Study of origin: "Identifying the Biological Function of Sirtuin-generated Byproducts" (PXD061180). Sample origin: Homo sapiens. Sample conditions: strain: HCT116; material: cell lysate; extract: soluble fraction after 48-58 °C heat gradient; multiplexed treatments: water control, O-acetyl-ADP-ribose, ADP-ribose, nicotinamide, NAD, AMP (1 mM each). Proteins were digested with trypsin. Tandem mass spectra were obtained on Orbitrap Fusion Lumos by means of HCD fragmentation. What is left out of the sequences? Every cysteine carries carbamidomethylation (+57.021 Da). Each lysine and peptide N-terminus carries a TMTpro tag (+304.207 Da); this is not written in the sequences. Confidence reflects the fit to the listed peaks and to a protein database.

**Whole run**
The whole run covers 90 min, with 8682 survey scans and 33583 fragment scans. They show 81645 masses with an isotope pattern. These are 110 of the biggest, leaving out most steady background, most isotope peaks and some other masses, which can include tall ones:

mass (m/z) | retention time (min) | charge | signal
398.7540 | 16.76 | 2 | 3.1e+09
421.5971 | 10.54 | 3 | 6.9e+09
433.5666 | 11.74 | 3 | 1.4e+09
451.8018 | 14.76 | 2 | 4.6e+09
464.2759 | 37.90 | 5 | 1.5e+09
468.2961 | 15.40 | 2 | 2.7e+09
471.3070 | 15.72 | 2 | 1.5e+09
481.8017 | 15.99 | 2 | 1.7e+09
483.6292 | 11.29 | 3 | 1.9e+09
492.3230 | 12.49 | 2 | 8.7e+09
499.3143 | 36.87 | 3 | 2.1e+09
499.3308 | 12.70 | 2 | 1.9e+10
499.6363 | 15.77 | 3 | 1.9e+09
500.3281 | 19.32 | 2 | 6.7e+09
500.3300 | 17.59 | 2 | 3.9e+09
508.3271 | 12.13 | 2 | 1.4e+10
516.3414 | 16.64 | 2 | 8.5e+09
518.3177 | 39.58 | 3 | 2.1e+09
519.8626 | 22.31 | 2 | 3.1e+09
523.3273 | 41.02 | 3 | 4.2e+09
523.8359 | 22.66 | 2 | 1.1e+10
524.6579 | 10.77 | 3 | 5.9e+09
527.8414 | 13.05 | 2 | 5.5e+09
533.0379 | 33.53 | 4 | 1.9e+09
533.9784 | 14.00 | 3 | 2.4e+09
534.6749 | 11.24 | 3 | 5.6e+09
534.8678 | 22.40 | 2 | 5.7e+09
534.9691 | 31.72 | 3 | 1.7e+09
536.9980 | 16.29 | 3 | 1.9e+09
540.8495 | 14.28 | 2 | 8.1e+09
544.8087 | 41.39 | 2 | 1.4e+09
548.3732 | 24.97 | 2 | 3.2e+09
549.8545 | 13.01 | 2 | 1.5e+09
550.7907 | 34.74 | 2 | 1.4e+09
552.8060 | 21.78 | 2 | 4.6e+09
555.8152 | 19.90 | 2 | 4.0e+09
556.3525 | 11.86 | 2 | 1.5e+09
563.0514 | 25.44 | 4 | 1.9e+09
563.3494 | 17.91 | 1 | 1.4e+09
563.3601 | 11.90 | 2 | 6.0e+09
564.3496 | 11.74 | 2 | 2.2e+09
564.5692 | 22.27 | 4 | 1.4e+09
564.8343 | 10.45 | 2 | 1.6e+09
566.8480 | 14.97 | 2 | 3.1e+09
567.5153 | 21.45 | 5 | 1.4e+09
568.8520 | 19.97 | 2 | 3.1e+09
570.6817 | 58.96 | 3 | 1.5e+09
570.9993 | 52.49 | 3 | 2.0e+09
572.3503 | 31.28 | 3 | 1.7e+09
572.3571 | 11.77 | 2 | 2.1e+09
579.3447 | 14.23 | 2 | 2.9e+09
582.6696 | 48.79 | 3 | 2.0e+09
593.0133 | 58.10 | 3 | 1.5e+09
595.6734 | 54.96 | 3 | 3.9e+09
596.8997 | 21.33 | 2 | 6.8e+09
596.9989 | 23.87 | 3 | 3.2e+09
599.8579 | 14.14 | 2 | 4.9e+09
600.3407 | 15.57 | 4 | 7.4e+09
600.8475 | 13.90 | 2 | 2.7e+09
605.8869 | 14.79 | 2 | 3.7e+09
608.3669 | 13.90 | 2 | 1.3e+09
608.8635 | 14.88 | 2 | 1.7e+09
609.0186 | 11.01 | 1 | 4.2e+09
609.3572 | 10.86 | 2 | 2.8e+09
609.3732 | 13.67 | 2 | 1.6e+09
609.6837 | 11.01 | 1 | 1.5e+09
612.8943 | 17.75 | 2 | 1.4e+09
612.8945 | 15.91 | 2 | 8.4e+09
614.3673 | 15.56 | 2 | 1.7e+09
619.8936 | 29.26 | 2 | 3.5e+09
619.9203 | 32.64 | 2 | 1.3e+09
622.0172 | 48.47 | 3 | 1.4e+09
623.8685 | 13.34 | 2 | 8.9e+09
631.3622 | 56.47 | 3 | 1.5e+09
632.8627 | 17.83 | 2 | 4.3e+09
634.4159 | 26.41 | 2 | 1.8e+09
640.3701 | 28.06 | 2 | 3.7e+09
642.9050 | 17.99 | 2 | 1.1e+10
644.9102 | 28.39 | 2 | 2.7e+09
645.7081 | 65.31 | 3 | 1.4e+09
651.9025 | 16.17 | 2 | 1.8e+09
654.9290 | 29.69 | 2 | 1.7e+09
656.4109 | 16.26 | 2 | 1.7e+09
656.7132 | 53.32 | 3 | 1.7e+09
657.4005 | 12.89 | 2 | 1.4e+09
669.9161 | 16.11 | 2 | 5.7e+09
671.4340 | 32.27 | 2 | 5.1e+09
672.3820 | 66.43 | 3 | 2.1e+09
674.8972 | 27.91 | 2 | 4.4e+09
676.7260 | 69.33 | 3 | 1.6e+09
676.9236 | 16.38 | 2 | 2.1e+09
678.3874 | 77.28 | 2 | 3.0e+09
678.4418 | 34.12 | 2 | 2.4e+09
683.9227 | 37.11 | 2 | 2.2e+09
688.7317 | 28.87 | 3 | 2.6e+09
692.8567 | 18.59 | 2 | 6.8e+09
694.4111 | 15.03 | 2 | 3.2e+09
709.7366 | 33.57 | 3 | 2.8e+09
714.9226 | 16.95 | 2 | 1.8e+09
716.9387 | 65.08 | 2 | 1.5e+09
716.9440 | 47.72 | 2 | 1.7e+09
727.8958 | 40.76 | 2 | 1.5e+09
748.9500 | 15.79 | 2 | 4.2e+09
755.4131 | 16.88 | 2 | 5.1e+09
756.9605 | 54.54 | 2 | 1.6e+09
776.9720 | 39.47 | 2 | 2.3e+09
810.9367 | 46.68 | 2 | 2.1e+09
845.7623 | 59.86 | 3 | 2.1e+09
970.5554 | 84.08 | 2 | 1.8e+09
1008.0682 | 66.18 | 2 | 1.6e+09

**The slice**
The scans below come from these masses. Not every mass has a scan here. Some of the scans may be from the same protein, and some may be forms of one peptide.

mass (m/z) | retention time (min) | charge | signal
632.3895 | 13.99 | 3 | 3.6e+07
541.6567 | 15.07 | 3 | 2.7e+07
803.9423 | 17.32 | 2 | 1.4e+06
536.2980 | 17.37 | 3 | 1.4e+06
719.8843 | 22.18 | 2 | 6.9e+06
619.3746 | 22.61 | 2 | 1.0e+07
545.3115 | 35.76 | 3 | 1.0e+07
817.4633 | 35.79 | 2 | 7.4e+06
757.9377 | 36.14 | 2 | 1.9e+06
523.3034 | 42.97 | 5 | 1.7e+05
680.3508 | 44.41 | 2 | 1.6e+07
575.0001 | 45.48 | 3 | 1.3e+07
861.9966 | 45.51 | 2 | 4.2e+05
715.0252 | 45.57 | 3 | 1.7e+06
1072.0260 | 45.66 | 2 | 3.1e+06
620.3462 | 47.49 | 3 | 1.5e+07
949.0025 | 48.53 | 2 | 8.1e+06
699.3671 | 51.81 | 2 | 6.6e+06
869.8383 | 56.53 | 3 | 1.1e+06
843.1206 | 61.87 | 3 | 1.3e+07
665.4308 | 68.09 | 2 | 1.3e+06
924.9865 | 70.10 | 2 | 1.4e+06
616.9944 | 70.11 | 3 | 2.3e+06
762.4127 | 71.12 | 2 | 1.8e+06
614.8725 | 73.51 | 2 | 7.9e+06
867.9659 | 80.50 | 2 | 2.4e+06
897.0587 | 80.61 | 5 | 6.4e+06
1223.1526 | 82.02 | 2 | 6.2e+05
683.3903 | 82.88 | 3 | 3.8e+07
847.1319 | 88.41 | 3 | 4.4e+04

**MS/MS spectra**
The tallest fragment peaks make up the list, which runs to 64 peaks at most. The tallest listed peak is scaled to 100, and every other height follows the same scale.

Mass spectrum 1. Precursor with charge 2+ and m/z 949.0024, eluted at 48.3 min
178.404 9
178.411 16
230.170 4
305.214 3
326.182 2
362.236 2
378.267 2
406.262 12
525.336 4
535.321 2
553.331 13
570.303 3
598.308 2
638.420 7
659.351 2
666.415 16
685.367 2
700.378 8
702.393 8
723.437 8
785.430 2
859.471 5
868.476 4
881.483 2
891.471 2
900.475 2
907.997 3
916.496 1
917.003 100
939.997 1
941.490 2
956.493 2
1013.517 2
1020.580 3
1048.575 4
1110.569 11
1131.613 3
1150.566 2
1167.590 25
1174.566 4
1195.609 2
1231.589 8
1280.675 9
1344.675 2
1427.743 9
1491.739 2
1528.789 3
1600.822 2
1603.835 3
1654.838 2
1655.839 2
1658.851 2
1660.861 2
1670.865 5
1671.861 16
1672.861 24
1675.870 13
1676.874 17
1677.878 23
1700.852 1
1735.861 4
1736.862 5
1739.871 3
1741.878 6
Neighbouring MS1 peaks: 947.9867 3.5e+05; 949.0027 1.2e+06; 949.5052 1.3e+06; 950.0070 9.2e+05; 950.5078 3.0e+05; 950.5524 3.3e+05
Ion assignments: y6+ (702.393), y11+ (1174.566), y12+ +G (1231.589), y13+ +I (1344.675), y14+ +F (1491.739), b1+ +T (406.262), b2+ +F (553.331), b3+ +I (666.415), b4+ +G (723.437), b8+ (1048.575), b9+ +M[Oxidation] (1195.609), b14++ (891.471), y6-NH3+ (685.367), y7-CH4SO+ (785.430), y9-CH4SO+ (956.493), y10-CH4SO+ (1013.517), y11-CH4SO+ (1110.569), y12-CH4SO+ (1167.590), y13-CH4SO+ (1280.675), y14-CH4SO+ (1427.743), b2-H2O+ (535.321), b9-CH4SO+ (1131.613), a1+ (378.267), a2+ (525.336), a3+ (638.420), a8+ (1020.580), p-CH4SO++ (917.003), p-H2O++ (939.997), cleaved tag (305.214)
Putative IDs:
- TFIGPGGNM[Oxidation]PGYLRP	0.98

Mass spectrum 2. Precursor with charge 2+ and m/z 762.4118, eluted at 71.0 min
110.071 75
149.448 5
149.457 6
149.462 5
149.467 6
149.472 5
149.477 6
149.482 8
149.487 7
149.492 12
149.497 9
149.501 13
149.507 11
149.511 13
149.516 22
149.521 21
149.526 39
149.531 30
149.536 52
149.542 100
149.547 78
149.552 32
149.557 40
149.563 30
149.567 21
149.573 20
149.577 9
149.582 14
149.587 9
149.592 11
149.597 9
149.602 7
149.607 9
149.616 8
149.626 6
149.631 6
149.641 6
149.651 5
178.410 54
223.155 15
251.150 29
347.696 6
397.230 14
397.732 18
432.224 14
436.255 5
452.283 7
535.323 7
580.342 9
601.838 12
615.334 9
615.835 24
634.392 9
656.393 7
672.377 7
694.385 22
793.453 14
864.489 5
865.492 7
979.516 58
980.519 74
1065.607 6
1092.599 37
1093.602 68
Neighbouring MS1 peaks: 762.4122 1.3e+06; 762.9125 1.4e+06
Ion assignments: y3+ +HLY (432.224), b1+ +F (452.283), b2+ +Q (580.342), b3+ +N (694.385), b4+ +V (793.453), b5+ +A (864.489), b6+ +D (979.516), b7+ +L (1092.599), b8++ +H (615.334), Imm-H (110.071)
Putative IDs:
- FQNVADLHLY	0.99

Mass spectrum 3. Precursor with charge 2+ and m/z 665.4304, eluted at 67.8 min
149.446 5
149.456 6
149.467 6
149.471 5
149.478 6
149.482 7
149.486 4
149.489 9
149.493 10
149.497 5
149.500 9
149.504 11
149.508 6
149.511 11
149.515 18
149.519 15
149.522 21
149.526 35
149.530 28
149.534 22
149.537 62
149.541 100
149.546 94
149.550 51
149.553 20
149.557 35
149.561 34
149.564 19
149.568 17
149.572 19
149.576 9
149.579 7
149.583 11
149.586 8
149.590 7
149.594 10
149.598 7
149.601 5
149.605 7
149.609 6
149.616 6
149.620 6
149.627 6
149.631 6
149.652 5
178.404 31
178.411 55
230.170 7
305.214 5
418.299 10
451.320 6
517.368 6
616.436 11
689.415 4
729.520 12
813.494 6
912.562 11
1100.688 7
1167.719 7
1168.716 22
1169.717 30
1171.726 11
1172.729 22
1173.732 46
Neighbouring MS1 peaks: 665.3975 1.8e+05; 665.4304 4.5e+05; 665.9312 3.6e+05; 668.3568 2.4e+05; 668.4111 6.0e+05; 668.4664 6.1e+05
Ion assignments: y7+ (813.494), y8+ +V (912.562), b1+ +L (418.299), b2+ +V (517.368), b3+ +V (616.436), b4+ +L (729.520), cleaved tag (305.214)
Putative IDs:
- LVVLLQANR	0.45

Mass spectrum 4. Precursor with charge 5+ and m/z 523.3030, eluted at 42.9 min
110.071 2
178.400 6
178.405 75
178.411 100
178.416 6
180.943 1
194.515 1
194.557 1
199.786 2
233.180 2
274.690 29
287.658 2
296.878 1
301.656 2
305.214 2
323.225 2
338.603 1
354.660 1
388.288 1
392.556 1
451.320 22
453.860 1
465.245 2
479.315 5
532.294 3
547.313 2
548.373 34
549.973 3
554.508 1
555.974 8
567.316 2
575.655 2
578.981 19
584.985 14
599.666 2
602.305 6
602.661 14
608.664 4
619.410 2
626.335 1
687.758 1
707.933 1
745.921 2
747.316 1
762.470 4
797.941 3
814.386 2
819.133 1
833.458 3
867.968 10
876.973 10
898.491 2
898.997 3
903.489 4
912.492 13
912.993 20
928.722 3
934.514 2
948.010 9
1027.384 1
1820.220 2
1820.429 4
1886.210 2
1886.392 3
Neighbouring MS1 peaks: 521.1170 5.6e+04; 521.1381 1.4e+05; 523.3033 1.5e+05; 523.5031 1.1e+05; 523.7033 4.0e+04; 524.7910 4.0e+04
Ion assignments: y1+ +K (451.320), y2+ +P (548.373), y2++ (274.690), y3+ +A (619.410), b1+ +C (465.245), b2+ +H (602.305), b2++ (301.656), b4+ +PD (814.386), b11++ (797.941), b11+++ (532.294), b12++ +A (833.458), b12+++ (555.974), b13++ +S (876.973), b13+++ (584.985), b14++ +A (912.492), b14+++ (608.664), b15++ +A (948.010), b13-H2O++ (867.968), b14-H2O++ (903.489), Imm-H (110.071), cleaved tag (305.214), b14++ isotope (912.993)
Putative IDs:
- CHPDIIRPITSASAAVAPK	0.99

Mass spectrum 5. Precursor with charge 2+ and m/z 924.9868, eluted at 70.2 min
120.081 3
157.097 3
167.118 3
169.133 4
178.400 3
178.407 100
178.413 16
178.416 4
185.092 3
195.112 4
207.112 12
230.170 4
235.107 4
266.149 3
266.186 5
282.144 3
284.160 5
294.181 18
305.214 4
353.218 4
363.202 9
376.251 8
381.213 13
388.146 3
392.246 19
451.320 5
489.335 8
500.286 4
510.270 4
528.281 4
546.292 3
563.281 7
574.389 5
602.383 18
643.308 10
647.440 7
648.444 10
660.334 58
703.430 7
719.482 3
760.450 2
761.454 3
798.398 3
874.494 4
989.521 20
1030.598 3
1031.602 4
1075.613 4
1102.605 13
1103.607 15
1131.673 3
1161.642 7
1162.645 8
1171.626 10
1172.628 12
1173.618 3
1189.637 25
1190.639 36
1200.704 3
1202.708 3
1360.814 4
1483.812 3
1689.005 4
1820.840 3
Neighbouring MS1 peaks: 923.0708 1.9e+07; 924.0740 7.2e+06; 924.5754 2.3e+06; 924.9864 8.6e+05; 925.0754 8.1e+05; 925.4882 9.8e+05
Ion assignments: y5+ (563.281), y6+ +P (660.334), b1+ +S (392.246), b3+ +PI (602.383), b4+ +T (703.430), b5+ +G (760.450), b6+ +N (874.494), b7+ +D (989.521), b8+ +L (1102.605), b9+ +S (1189.637), y6-NH3+ (643.308), b9-H2O+ (1171.626), a3+ (574.389), a9+ (1161.642), internal PVS-H2O (266.149), internal SPP (282.144), internal PVS (284.160), internal PPV (294.181), internal SPPV (381.213), internal TGND (388.146), internal PPVSF (528.281), Imm-F (120.081), cleaved tag (305.214), b8+ isotope (1103.607), a9+ isotope (1162.645), b9-H2O+ isotope (1172.628), b9+ isotope (1190.639)
Putative IDs:
- SPITGNDLSPPVSFN	0.99

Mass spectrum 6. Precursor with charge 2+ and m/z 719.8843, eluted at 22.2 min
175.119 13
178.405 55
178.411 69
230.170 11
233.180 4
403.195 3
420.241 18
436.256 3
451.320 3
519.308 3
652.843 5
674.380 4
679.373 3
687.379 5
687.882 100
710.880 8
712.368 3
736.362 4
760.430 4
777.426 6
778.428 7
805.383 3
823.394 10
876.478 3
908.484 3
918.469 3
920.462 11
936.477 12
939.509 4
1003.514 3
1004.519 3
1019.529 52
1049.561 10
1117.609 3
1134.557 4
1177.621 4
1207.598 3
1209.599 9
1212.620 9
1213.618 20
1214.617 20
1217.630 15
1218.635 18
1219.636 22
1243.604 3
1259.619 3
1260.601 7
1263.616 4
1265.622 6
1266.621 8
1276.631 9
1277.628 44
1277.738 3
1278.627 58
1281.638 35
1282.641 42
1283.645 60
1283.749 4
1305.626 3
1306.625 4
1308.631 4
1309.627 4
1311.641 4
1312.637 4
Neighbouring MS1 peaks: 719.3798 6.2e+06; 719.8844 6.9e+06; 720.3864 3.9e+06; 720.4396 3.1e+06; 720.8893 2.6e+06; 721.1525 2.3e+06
Ion assignments: y1+ +R (175.119), y7+ (760.430), y8+ +C (920.462), y9+ +V (1019.529), b1+ +D (420.241), b2+ +V (519.308), b4+ +CG (736.362), b5+ +S (823.394), b6+ +L (936.477), b7+ +L (1049.561), b8+ +Q (1177.621), b5-H2O+ (805.383), b6-H2O+ (918.469), a6+ (908.484), p-H2O++ (710.880)
Putative IDs:
- DVCGSLLQSR	0.99

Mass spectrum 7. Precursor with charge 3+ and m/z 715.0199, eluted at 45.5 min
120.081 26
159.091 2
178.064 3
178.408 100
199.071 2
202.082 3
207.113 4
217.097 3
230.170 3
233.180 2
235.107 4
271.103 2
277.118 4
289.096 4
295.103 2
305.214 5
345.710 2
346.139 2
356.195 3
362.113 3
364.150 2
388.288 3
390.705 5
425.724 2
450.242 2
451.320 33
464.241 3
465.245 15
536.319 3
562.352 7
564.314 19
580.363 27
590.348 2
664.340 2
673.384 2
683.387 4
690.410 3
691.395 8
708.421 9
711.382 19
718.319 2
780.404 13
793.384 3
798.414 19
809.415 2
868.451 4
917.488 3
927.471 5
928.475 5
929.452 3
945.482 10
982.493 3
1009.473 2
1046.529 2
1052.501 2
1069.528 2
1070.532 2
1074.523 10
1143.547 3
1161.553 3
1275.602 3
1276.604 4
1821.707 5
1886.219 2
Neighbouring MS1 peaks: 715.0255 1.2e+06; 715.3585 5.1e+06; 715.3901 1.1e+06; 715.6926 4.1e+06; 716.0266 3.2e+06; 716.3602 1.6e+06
Ion assignments: y1+ +K (451.320), y2+ +E (580.363), y3+ +Q (708.421), y4+ +C (868.451), y5+ +N (982.493), y6+ +S (1069.528), b1+ +C (465.245), b2+ +V (564.314), b3+ +F (711.382), b4+ +S (798.414), b5+ +F (945.482), b6+ +E (1074.523), b7+ +S (1161.553), b8+ +N (1275.602), y2-H2O+ (562.352), y3-H2O+ (690.410), y3-NH3+ (691.395), y3-H2O++ (345.710), y4-H2O++ (425.724), y6-NH3+ (1052.501), b4-H2O+ (780.404), b5-H2O+ (927.471), b7-H2O+ (1143.547), a2+ (536.319), a3+ (683.387), a5+ (917.488), a6+ (1046.529), internal SN (202.082), internal FS-CO (207.113), internal FS-H2O (217.097), internal FS (235.107), internal FE (277.118), internal CQ (289.096), internal SFE-H2O (346.139), internal SNC (362.113), internal SFE (364.150), Imm-F (120.081), cleaved tag (305.214), b5-H2O+ isotope (928.475), y6+ isotope (1070.532), b8+ isotope (1276.604)
Putative IDs:
- CVFSFESNCQEK	0.99

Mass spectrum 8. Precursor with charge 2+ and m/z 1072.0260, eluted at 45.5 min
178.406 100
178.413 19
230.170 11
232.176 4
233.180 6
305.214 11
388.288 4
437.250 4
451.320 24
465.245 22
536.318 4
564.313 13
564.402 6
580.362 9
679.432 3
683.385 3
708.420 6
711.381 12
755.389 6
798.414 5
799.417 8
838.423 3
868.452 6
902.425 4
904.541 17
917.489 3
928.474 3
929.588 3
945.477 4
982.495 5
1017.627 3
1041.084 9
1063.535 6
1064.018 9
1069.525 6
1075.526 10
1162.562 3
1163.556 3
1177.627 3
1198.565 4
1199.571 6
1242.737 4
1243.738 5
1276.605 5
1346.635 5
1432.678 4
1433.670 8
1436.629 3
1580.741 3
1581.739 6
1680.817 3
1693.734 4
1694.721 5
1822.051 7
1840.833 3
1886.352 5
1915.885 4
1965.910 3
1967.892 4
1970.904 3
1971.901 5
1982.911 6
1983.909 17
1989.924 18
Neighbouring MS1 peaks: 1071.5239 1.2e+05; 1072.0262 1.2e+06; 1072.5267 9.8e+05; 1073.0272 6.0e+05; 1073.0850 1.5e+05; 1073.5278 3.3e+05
Same neutral mass as scan 7, in a different charge state and at about the same time. Recurring here: that scan's b4+, b5+, y1+, y2+, y3+, y4+, y5+ and y6+.
Ion assignments: y1+ +K (451.320), y2+ +E (580.362), y3+ +Q (708.420), y4+ +C (868.452), y5+ +N (982.495), y6+ +S (1069.525), y7+ +E (1198.565), y9+ +SF (1432.678), b1+ +C (465.245), b2+ +V (564.313), b3+ +F (711.381), b4+ +S (798.414), b5+ +F (945.477), a1+ (437.250), a2+ (536.318), a3+ (683.385), a5+ (917.489), cleaved tag (305.214)
Putative IDs:
- CVFSFESNCQEK	0.99

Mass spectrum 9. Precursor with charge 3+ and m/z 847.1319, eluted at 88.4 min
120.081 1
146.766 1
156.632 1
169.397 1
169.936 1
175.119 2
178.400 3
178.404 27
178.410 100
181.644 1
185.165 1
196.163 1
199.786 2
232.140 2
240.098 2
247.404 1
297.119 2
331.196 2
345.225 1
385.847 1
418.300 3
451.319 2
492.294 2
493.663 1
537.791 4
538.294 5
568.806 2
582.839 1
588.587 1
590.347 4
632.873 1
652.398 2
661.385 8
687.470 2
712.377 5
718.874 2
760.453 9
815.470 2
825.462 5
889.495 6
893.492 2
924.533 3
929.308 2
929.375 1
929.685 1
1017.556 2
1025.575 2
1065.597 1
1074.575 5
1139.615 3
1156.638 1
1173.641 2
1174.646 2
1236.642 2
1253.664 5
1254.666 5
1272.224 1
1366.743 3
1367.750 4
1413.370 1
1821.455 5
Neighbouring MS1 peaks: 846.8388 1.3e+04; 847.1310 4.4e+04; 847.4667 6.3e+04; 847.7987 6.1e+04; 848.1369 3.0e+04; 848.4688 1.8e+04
Ion assignments: y1+ +R (175.119), y2+ +G (232.140), y3+ +I (345.225), y4+ +F (492.294), y6+ +GY (712.377), y7+ +L (825.462), y8+ +V (924.533), y9+ +T (1025.575), y10+ +N (1139.615), y11+ +N (1253.664), y12+ +I (1366.743), b1+ +L (418.300), b3+ +GD (590.347), b4+ +A (661.385), b5+ +V (760.453), b6+ +E (889.495), b7+ +Q (1017.556), b8+ +G (1074.575), b9+ +V (1173.641), y11-NH3+ (1236.642), Imm-F (120.081), b9+ isotope (1174.646), y11+ isotope (1254.666), y12+ isotope (1367.750)
Putative IDs:
- LGDAVEQGVINNTVLGYFIGR	0.99

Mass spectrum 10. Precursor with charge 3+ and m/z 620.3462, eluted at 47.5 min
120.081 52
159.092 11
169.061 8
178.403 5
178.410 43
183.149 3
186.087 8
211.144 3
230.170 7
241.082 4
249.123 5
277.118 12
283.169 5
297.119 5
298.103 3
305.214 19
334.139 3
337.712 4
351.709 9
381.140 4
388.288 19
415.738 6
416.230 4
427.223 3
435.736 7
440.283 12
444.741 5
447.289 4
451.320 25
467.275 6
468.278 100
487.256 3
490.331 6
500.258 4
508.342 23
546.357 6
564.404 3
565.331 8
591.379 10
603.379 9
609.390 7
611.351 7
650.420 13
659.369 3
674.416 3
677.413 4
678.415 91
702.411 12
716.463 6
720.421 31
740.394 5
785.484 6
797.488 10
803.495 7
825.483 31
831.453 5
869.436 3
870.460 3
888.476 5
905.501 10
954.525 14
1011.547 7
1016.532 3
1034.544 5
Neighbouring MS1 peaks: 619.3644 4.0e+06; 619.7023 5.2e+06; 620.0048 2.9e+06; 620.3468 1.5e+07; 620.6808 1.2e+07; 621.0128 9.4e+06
Ion assignments: y1+ +K (451.320), y2+ +G (508.342), y3+ +T (609.390), y4+ +E[Dehydrated] (720.421), y6+ +GQ (905.501), y7+ +E (1034.544), b1+ +Y (468.278), b2+ +P (565.331), b3+ +L (678.415), b4+ +F (825.483), b5+ +E (954.525), b6+ +G (1011.547), y2-H2O+ (490.331), y3-H2O+ (591.379), y4-H2O+ (702.411), y4-H2O++ (351.709), y5-NH3+ (831.453), y5-H2O++ (415.738), y5-NH3++ (416.230), y6-NH3+ (888.476), y6-NH3++ (444.741), y7-H2O+ (1016.532), a1+ (440.283), a3+ (650.420), a4+ (797.488), internal PL-CO (183.149), internal GQ (186.087), internal PL (211.144), internal FE-CO (249.123), internal FE (277.118), internal GQE[Dehydrated] (297.119), internal FEG (334.139), internal PLFE (487.256), Imm-F (120.081), cleaved tag (305.214)
Putative IDs:
- YPLFEGQE[Dehydrated]TGK	0.75
- YPLFEGQET[Dehydrated]GK	0.15
Same sequence; the site is what is uncertain.

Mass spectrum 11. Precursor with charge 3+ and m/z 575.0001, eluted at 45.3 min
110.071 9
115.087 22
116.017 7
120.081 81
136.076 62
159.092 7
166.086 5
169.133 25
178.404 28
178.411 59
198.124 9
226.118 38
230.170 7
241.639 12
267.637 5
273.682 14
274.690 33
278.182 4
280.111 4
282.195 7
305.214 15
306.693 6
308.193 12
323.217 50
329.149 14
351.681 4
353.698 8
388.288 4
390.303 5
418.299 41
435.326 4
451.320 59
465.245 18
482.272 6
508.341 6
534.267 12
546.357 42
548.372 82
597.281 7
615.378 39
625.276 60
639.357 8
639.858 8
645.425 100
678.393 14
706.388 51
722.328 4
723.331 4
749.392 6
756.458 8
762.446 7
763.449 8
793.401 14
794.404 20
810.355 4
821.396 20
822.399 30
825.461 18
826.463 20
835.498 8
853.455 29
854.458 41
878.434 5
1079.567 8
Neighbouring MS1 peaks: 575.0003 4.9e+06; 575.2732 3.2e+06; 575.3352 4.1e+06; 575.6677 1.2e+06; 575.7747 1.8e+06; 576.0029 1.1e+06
Ion assignments: y1+ +K (451.320), y2+ +P (548.372), y2++ (274.690), y3+ +P (645.425), y3++ (323.217), b1+ +L (418.299), b2+ +Q (546.357), b3+ +C (706.388), b4+ +F (853.455), y4-NH3+ (756.458), a1+ (390.303), a3+ (678.393), a4+ (825.461), internal PQ-CO (198.124), internal PQ (226.118), Imm-F (120.081), cleaved tag (305.214)
Putative IDs:
- LQCFPQPPK	0.99

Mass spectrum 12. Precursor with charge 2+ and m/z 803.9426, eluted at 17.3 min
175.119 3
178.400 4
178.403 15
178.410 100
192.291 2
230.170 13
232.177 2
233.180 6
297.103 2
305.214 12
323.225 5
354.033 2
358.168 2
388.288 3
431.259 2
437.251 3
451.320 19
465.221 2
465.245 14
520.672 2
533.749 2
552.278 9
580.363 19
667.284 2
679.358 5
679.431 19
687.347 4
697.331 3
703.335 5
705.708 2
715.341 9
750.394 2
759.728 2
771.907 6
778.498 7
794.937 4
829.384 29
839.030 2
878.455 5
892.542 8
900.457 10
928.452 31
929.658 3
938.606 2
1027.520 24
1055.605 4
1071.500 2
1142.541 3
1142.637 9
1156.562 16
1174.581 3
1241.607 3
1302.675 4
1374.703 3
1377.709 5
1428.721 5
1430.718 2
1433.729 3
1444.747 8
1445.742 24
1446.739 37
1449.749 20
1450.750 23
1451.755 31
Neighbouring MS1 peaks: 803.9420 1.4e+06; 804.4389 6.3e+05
Ion assignments: y1+ +K (451.320), y2+ +E (580.363), y3+ +V (679.431), y4+ +V (778.498), y5+ +N (892.542), y6+ +Y (1055.605), y7+ +S (1142.637), b1+ +C (465.245), b2+ +S (552.278), b3+ +Y (715.341), b4+ +N (829.384), b5+ +V (928.452), b6+ +V (1027.520), b7+ +E (1156.562), b3-H2O+ (697.331), a1+ (437.251), a3+ (687.347), a5+ (900.457), p-H2O++ (794.937), cleaved tag (305.214)
Putative IDs:
- CSYNVVEK	0.99

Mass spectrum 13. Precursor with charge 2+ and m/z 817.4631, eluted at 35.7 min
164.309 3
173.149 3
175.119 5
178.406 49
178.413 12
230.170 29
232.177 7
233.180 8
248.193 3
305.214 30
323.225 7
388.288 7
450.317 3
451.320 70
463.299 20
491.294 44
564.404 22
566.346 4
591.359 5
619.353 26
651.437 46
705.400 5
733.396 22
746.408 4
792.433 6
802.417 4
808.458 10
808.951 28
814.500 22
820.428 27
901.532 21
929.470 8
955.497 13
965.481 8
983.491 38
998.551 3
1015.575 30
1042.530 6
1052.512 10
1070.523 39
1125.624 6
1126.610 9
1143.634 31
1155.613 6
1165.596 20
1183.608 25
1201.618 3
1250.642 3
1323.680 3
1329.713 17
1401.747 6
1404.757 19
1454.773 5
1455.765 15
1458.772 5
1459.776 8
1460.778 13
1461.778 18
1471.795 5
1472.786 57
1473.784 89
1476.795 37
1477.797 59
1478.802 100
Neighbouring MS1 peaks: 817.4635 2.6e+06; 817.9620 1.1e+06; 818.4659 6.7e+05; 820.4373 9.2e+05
Ion assignments: y1+ +K (451.320), y2+ +I (564.404), y3+ +S (651.437), y4+ +Y (814.500), y5+ +S (901.532), y6+ +N (1015.575), y7+ +Q (1143.634), b1+ +W (491.294), b2+ +Q (619.353), b3+ +N (733.396), b4+ +S (820.428), b5+ +Y (983.491), b6+ +S (1070.523), b7+ +I (1183.608), y6-NH3+ (998.551), y7-H2O+ (1125.624), y7-NH3+ (1126.610), b4-H2O+ (802.417), b5-H2O+ (965.481), b6-H2O+ (1052.512), b7-H2O+ (1165.596), a1+ (463.299), a2+ (591.359), a3+ (705.400), a4+ (792.433), a5+ (955.497), a6+ (1042.530), a7+ (1155.613), p-H2O++ (808.458), p-NH3++ (808.951), cleaved tag (305.214)
Putative IDs:
- WQNSYSIK	0.99

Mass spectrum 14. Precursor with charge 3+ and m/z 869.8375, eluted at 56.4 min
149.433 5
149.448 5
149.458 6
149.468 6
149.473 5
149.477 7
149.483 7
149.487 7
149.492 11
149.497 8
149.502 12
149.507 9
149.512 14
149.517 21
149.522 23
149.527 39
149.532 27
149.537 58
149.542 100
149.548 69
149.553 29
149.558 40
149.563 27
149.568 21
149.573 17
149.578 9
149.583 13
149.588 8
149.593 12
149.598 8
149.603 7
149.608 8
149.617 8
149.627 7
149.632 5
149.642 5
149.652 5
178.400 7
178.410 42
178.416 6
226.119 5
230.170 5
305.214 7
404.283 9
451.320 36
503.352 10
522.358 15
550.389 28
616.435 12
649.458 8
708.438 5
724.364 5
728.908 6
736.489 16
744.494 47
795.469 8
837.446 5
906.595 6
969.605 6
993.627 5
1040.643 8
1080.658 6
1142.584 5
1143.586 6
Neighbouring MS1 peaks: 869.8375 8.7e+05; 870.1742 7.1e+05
Ion assignments: y1+ +K (451.320), y2+ +V (550.389), y3+ +V (649.458), y4+ +S (736.489), y6+ +GL (906.595), y7+ +S (993.627), y8+ +S (1080.658), b1+ +V (404.283), b2+ +V (503.352), b3+ +L (616.435), b4+ +Q (744.494), b6+ +PQ (969.605), b7+ +A (1040.643), cleaved tag (305.214)
Putative IDs:
- VVLQPQAGSSQGASSGLSVVK	0.99

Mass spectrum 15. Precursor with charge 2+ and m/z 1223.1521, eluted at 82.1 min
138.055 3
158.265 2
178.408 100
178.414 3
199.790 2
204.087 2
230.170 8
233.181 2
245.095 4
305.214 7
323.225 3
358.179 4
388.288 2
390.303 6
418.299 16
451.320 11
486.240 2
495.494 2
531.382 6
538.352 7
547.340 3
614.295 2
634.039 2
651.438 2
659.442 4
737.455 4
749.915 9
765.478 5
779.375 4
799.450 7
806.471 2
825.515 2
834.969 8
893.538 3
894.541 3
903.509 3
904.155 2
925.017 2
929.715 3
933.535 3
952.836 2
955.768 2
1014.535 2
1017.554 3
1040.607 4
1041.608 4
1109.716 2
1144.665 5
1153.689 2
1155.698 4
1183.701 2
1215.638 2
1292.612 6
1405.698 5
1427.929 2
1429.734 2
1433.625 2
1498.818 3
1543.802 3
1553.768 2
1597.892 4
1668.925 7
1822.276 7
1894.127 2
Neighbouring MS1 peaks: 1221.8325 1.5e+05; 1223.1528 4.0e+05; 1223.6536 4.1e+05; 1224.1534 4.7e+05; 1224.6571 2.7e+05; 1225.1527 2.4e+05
Ion assignments: y1+ +K (451.320), y2+ +S (538.352), y3+ +L (651.438), y4+ +N (765.478), y5+ +Q (893.538), y6+ +F (1040.607), y7+ +I (1153.689), b1+ +L (418.299), b2+ +L (531.382), b3+ +Q (659.442), b5+ +ED (903.509), b6+ +N (1017.554), b8+ +CD (1292.612), b9+ +I (1405.698), a1+ (390.303), cleaved tag (305.214), y5+ isotope (894.541), y6+ isotope (1041.608)
Putative IDs:
- LLQEDNCDIFQNLSK	0.99

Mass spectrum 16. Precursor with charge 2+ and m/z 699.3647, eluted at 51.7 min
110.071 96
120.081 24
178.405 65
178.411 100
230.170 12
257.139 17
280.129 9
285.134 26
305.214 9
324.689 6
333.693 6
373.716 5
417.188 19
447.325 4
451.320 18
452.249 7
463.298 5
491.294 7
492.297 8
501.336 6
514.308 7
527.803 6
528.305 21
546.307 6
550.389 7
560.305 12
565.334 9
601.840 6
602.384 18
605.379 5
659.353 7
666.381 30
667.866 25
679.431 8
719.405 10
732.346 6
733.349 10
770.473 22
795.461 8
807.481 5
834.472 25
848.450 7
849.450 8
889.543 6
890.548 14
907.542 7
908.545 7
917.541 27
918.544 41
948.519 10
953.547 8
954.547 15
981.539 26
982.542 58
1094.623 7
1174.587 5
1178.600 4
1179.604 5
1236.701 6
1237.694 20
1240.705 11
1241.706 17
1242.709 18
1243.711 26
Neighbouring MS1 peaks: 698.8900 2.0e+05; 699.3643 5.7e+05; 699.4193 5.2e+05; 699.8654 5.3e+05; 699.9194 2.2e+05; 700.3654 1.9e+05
Ion assignments: y2+ +FN (280.129), y3+ +H (417.188), y6+ +PAF (732.346), b1+ +M[Oxidation] (452.249), b2+ +L (565.334), b3+ +T (666.381), b5+ +PA (834.472), b6+ +F (981.539), b2-CH4SO+ (501.336), b3-CH4SO+ (602.384), b5-CH4SO+ (770.473), b6-CH4SO+ (917.541), a6+ (953.547), Imm-H (110.071), Imm-F (120.081), cleaved tag (305.214)
Putative IDs:
- M[Oxidation]LTPAFHFN	0.99

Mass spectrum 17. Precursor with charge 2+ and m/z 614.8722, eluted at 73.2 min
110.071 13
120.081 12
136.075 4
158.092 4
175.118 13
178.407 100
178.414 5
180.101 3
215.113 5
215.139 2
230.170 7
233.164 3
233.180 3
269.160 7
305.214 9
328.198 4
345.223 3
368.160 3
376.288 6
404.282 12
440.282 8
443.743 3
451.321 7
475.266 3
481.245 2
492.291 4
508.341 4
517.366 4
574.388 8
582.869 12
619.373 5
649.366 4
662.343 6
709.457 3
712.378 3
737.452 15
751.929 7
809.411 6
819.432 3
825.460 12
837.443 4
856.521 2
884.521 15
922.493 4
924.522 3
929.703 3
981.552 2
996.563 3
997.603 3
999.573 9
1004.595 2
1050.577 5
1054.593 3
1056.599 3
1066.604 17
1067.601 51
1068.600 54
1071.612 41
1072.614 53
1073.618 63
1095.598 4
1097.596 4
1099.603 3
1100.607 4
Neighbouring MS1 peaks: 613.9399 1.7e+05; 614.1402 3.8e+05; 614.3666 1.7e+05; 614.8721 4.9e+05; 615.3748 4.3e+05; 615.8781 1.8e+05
Against scan 9, this peptide measures about 1310.64 Da lighter. Shared peaks include that scan's y1+, y3+, y4+, y6+ and y7+.
Ion assignments: y1+ +R (175.118), y3+ +IG (345.223), y4+ +F (492.291), y6+ +GY (712.378), y7+ +L (825.460), b1+ +V (404.282), b2+ +L (517.366), b3+ +G (574.388), b4+ +Y (737.452), b5+ +F (884.521), b6+ +I (997.603), y1-NH3+ (158.092), y2-NH3+ (215.113), y3-NH3+ (328.198), y4-NH3+ (475.266), a1+ (376.288), a4+ (709.457), a5+ (856.521), Imm-F (120.081), Imm-Y (136.075), cleaved tag (305.214)
Putative IDs:
- VLGYFIGR	0.99

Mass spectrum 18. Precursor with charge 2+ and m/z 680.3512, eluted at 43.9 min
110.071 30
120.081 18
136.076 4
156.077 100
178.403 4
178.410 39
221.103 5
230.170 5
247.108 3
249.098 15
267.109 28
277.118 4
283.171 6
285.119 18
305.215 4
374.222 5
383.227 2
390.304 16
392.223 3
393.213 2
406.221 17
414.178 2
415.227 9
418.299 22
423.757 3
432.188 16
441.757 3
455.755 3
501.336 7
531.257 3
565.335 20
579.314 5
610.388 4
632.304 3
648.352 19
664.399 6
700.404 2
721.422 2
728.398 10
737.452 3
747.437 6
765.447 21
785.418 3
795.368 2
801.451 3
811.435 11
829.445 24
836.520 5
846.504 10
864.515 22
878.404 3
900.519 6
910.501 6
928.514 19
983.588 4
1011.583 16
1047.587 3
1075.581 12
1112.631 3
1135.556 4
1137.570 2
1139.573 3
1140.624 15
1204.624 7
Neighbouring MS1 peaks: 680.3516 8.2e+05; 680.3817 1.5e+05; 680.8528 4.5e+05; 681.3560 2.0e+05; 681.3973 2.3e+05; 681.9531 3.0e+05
Ion assignments: y1+ +H (156.077), y2+ +E (285.119), y3+ +F (432.188), y4+ +V (531.257), y5+ +T (632.304), y6+ +Y (795.368), b1+ +I (418.299), b2+ +M[Oxidation] (565.335), b3+ +Y (728.398), b4+ +T (829.445), b5+ +V (928.514), b6+ +F (1075.581), b7+ +E (1204.624), y2-H2O+ (267.109), y3-H2O+ (414.178), y7-CH4SO+ (878.404), b2-CH4SO+ (501.336), b3-CH4SO+ (664.399), b4-CH4SO+ (765.447), b4-H2O+ (811.435), b5-CH4SO+ (864.515), b5-H2O+ (910.501), b6-CH4SO+ (1011.583), b7-CH4SO+ (1140.624), a1+ (390.304), a3+ (700.404), a4+ (801.451), a5+ (900.519), a6+ (1047.587), p-CH4SO++ (648.352), internal FE (277.118), Imm-H (110.071), Imm-F (120.081), Imm-Y (136.076), cleaved tag (305.215)
Putative IDs:
- IM[Oxidation]YTVFEH	0.99

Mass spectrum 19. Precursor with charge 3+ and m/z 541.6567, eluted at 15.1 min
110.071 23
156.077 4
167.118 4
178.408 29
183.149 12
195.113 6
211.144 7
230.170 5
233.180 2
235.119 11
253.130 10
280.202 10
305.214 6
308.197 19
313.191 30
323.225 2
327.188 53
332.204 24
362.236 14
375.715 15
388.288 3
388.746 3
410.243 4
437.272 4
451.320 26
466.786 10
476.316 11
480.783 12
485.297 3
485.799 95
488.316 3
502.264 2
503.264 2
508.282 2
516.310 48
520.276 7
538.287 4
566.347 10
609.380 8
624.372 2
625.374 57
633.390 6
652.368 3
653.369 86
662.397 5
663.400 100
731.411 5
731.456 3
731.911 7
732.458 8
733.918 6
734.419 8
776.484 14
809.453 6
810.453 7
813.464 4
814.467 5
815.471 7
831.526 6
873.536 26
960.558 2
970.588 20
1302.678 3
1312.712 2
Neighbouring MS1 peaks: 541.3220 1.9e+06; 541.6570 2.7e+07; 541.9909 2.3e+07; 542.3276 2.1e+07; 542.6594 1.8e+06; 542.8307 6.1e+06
Ion assignments: y1+ +K (451.320), y2+ +D (566.347), y3+ +P (663.400), y3++ (332.204), y4+ +L (776.484), y4++ (388.746), y5+ +P (873.536), y5++ (437.272), y6+ +P (970.588), y6++ (485.799), b1+ +G (362.236), b3+ +PG (516.310), b4+ +H (653.369), b4++ (327.188), b5++ +P (375.715), b7+ +PL (960.558), b7++ (480.783), a3+ (488.316), a4+ (625.374), internal PP-CO (167.118), internal PL-CO (183.149), internal PP (195.113), internal PL (211.144), internal HP (235.119), internal PPL (308.197), internal PPLPD (520.276), Imm-H (110.071), cleaved tag (305.214)
Putative IDs:
- GPGHPPLPDK	0.99

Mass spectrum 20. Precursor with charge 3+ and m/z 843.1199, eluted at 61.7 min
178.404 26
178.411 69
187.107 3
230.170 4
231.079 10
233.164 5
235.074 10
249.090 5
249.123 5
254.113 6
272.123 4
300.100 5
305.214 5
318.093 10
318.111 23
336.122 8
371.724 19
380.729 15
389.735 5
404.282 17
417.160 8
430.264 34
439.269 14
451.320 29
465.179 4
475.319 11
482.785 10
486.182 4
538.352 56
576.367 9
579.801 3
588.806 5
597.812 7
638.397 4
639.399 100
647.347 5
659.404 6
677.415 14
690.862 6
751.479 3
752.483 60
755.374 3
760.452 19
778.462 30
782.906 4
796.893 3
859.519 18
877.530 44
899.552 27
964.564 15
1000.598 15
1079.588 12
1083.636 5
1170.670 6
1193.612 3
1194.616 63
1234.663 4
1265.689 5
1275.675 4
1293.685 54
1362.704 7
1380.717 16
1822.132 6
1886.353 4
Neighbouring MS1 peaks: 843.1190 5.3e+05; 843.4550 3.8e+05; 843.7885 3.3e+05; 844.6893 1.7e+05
Ion assignments: y1+ +K (451.320), y2+ +S (538.352), y3+ +T (639.399), y4+ +I (752.483), y5+ +F (899.552), y6+ +T (1000.598), y8+ +SM[Oxidation] (1234.663), b1+ +V (404.282), b2+ +A (475.319), b3+ +T (576.367), b4+ +T (677.415), b5+ +T (778.462), b6+ +V (877.530), b7+ +S (964.564), b8+ +D (1079.588), b9+ +D (1194.616), b10+ +V (1293.685), b11+ +S (1380.717), y7-CH4SO+ (1083.636), y8-CH4SO+ (1170.670), b4-H2O+ (659.404), b5-H2O+ (760.452), b6-H2O+ (859.519), b10-H2O+ (1275.675), b11-H2O+ (1362.704), a10+ (1265.689), internal VS (187.107), internal M[Oxidation]T-H2O (231.079), internal SM[Oxidation] (235.074), internal M[Oxidation]T (249.090), internal TF (249.123), internal SDD (318.093), internal SM[Oxidation]T-H2O (318.111), internal SM[Oxidation]T (336.122), internal VSDD (417.160), cleaved tag (305.214)
Putative IDs:
- VATTTVSDDVSM[Oxidation]TFITSK	0.99

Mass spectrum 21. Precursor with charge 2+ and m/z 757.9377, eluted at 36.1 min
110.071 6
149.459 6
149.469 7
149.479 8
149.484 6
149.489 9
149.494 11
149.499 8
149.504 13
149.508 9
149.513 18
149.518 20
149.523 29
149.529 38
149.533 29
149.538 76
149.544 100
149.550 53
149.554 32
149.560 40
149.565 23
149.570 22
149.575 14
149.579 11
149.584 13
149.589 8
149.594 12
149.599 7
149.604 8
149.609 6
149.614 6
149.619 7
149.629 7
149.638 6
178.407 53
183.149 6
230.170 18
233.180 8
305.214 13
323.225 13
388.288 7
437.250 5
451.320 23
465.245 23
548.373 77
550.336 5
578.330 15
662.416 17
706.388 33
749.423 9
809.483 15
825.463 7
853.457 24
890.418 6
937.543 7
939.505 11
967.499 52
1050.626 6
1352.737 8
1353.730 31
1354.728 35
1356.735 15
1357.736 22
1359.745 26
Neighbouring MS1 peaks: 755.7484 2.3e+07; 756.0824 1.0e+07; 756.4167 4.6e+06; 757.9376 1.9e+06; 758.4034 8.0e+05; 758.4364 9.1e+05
Ion assignments: y1+ +K (451.320), y2+ +P (548.373), y3+ +N (662.416), y4+ +F (809.483), y5+ +Q (937.543), y6+ +L (1050.626), b1+ +C (465.245), b2+ +L (578.330), b3+ +Q (706.388), b4+ +F (853.457), b5+ +N (967.499), a1+ (437.250), a2+ (550.336), a4+ (825.463), a5+ (939.505), p-NH3++ (749.423), cleaved tag (305.214)
Putative IDs:
- CLQFNPK	0.99

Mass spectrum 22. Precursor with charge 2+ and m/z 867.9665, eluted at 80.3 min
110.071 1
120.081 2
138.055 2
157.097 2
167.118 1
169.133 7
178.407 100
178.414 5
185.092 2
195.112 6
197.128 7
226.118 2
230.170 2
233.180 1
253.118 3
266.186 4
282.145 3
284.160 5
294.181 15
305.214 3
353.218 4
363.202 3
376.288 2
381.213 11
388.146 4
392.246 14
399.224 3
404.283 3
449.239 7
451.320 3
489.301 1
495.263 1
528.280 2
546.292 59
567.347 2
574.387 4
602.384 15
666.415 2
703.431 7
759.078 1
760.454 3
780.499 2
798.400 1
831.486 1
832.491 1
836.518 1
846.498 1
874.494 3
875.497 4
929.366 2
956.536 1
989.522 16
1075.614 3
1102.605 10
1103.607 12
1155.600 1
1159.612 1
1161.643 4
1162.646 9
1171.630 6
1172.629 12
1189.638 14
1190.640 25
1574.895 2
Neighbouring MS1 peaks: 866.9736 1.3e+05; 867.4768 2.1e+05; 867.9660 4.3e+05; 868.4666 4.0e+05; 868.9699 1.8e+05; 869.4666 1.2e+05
Relative to scan 5, this peptide measures about 114.04 Da lighter. Shared peaks include that scan's b1+, b3+, b4+, b5+, b6+, b7+, b8+ and b9+. Shifted by that mass: that scan's y5+ to 449.239 (y4+ here), y6+ to 546.292 (y5+ here).
Ion assignments: y2+ +SF (253.118), y4+ +PV (449.239), y5+ +P (546.292), b1+ +S (392.246), b2+ +P (489.301), b3+ +I (602.384), b4+ +T (703.431), b5+ +G (760.454), b6+ +N (874.494), b7+ +D (989.522), b8+ +L (1102.605), b9+ +S (1189.638), y5-H2O+ (528.280), b9-H2O+ (1171.630), a3+ (574.387), a6+ (846.498), a9+ (1161.643), internal SPP (282.145), internal PVS (284.160), internal PPV (294.181), internal SPPV (381.213), internal TGND (388.146), Imm-F (120.081), cleaved tag (305.214), b8+ isotope (1103.607)
Putative IDs:
- SPITGNDLSPPVSF	0.99

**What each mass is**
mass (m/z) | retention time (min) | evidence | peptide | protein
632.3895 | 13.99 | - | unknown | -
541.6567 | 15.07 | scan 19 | GPGHPPLPDK | PDE4A
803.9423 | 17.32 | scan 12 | CSYNVVEK | FBXO30
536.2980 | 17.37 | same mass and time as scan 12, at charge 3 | CSYNVVEK | FBXO30
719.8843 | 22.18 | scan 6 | DVCGSLLQSR | FBXO30
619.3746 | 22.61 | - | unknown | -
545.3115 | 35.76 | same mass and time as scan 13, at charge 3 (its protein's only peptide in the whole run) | WQNSYSIK | UBE2V1 (or a close relative) (rests on one peptide)
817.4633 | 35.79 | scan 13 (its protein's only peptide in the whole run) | WQNSYSIK | UBE2V1 (or a close relative) (rests on one peptide)
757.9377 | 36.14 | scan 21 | CLQFNPK | WDR82
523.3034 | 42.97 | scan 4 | CHPDIIRPITSASAAVAPK | CYP4F11
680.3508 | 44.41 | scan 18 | IM[Oxidation]YTVFEH | GARS1
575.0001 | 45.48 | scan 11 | LQCFPQPPK | CYP4F11 (or a close relative)
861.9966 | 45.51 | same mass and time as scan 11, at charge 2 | LQCFPQPPK | CYP4F11 (or a close relative)
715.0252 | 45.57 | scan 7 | CVFSFESNCQEK | CYP4F11
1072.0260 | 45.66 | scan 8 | CVFSFESNCQEK | CYP4F11
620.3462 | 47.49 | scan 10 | YPLFEGQE[Dehydrated]TGK (site uncertain) | GARS1
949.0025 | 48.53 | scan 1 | TFIGPGGNM[Oxidation]PGYLRP | GARS1
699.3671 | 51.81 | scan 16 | M[Oxidation]LTPAFHFN | CYP4F11 (or a close relative)
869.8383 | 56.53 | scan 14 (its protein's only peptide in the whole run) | VVLQPQAGSSQGASSGLSVVK | CHD8 (rests on one peptide)
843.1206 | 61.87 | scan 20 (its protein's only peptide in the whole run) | VATTTVSDDVSM[Oxidation]TFITSK | EIF3G (rests on one peptide)
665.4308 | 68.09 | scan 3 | LVVLLQANR (only a guess) | ANXA5, if the peptide is right
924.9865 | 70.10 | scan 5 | SPITGNDLSPPVSFN | GARS1
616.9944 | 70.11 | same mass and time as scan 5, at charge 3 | SPITGNDLSPPVSFN | GARS1
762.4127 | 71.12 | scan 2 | FQNVADLHLY | GARS1
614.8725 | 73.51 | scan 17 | VLGYFIGR | GARS1
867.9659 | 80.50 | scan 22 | SPITGNDLSPPVSF | GARS1
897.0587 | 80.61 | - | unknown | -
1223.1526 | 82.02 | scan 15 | LLQEDNCDIFQNLSK | PDE4A
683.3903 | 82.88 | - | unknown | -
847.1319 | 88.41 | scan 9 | LGDAVEQGVINNTVLGYFIGR | GARS1

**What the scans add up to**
- Scans 1, 2, 5, 9, 10, 17, 18 and 22: 8 peptides of Glycine--tRNA ligase (GARS1, P41250). These scans cover residues 265-279, 284-298, 365-374, 392-412, 584-591 and 723-733 of its 739 residues.
- Scans 4, 7, 8, 11 and 16: 4 peptides of Cytochrome P450 4F11 (CYP4F11, Q9HBI6). These scans cover residues 48-56, 102-120, 150-158 and 206-217 of its 524 residues. 2 of the peptides could also come from a close relative.
- Scans 6 and 12: 2 peptides of F-box only protein 30 (FBXO30, Q8TB52). These scans cover residues 645-654 and 707-714 of its 745 residues.
- Scans 15 and 19: 2 peptides of 3',5'-cyclic-AMP phosphodiesterase 4A (PDE4A, P27815). These scans cover residues 513-527 and 697-706 of its 886 residues.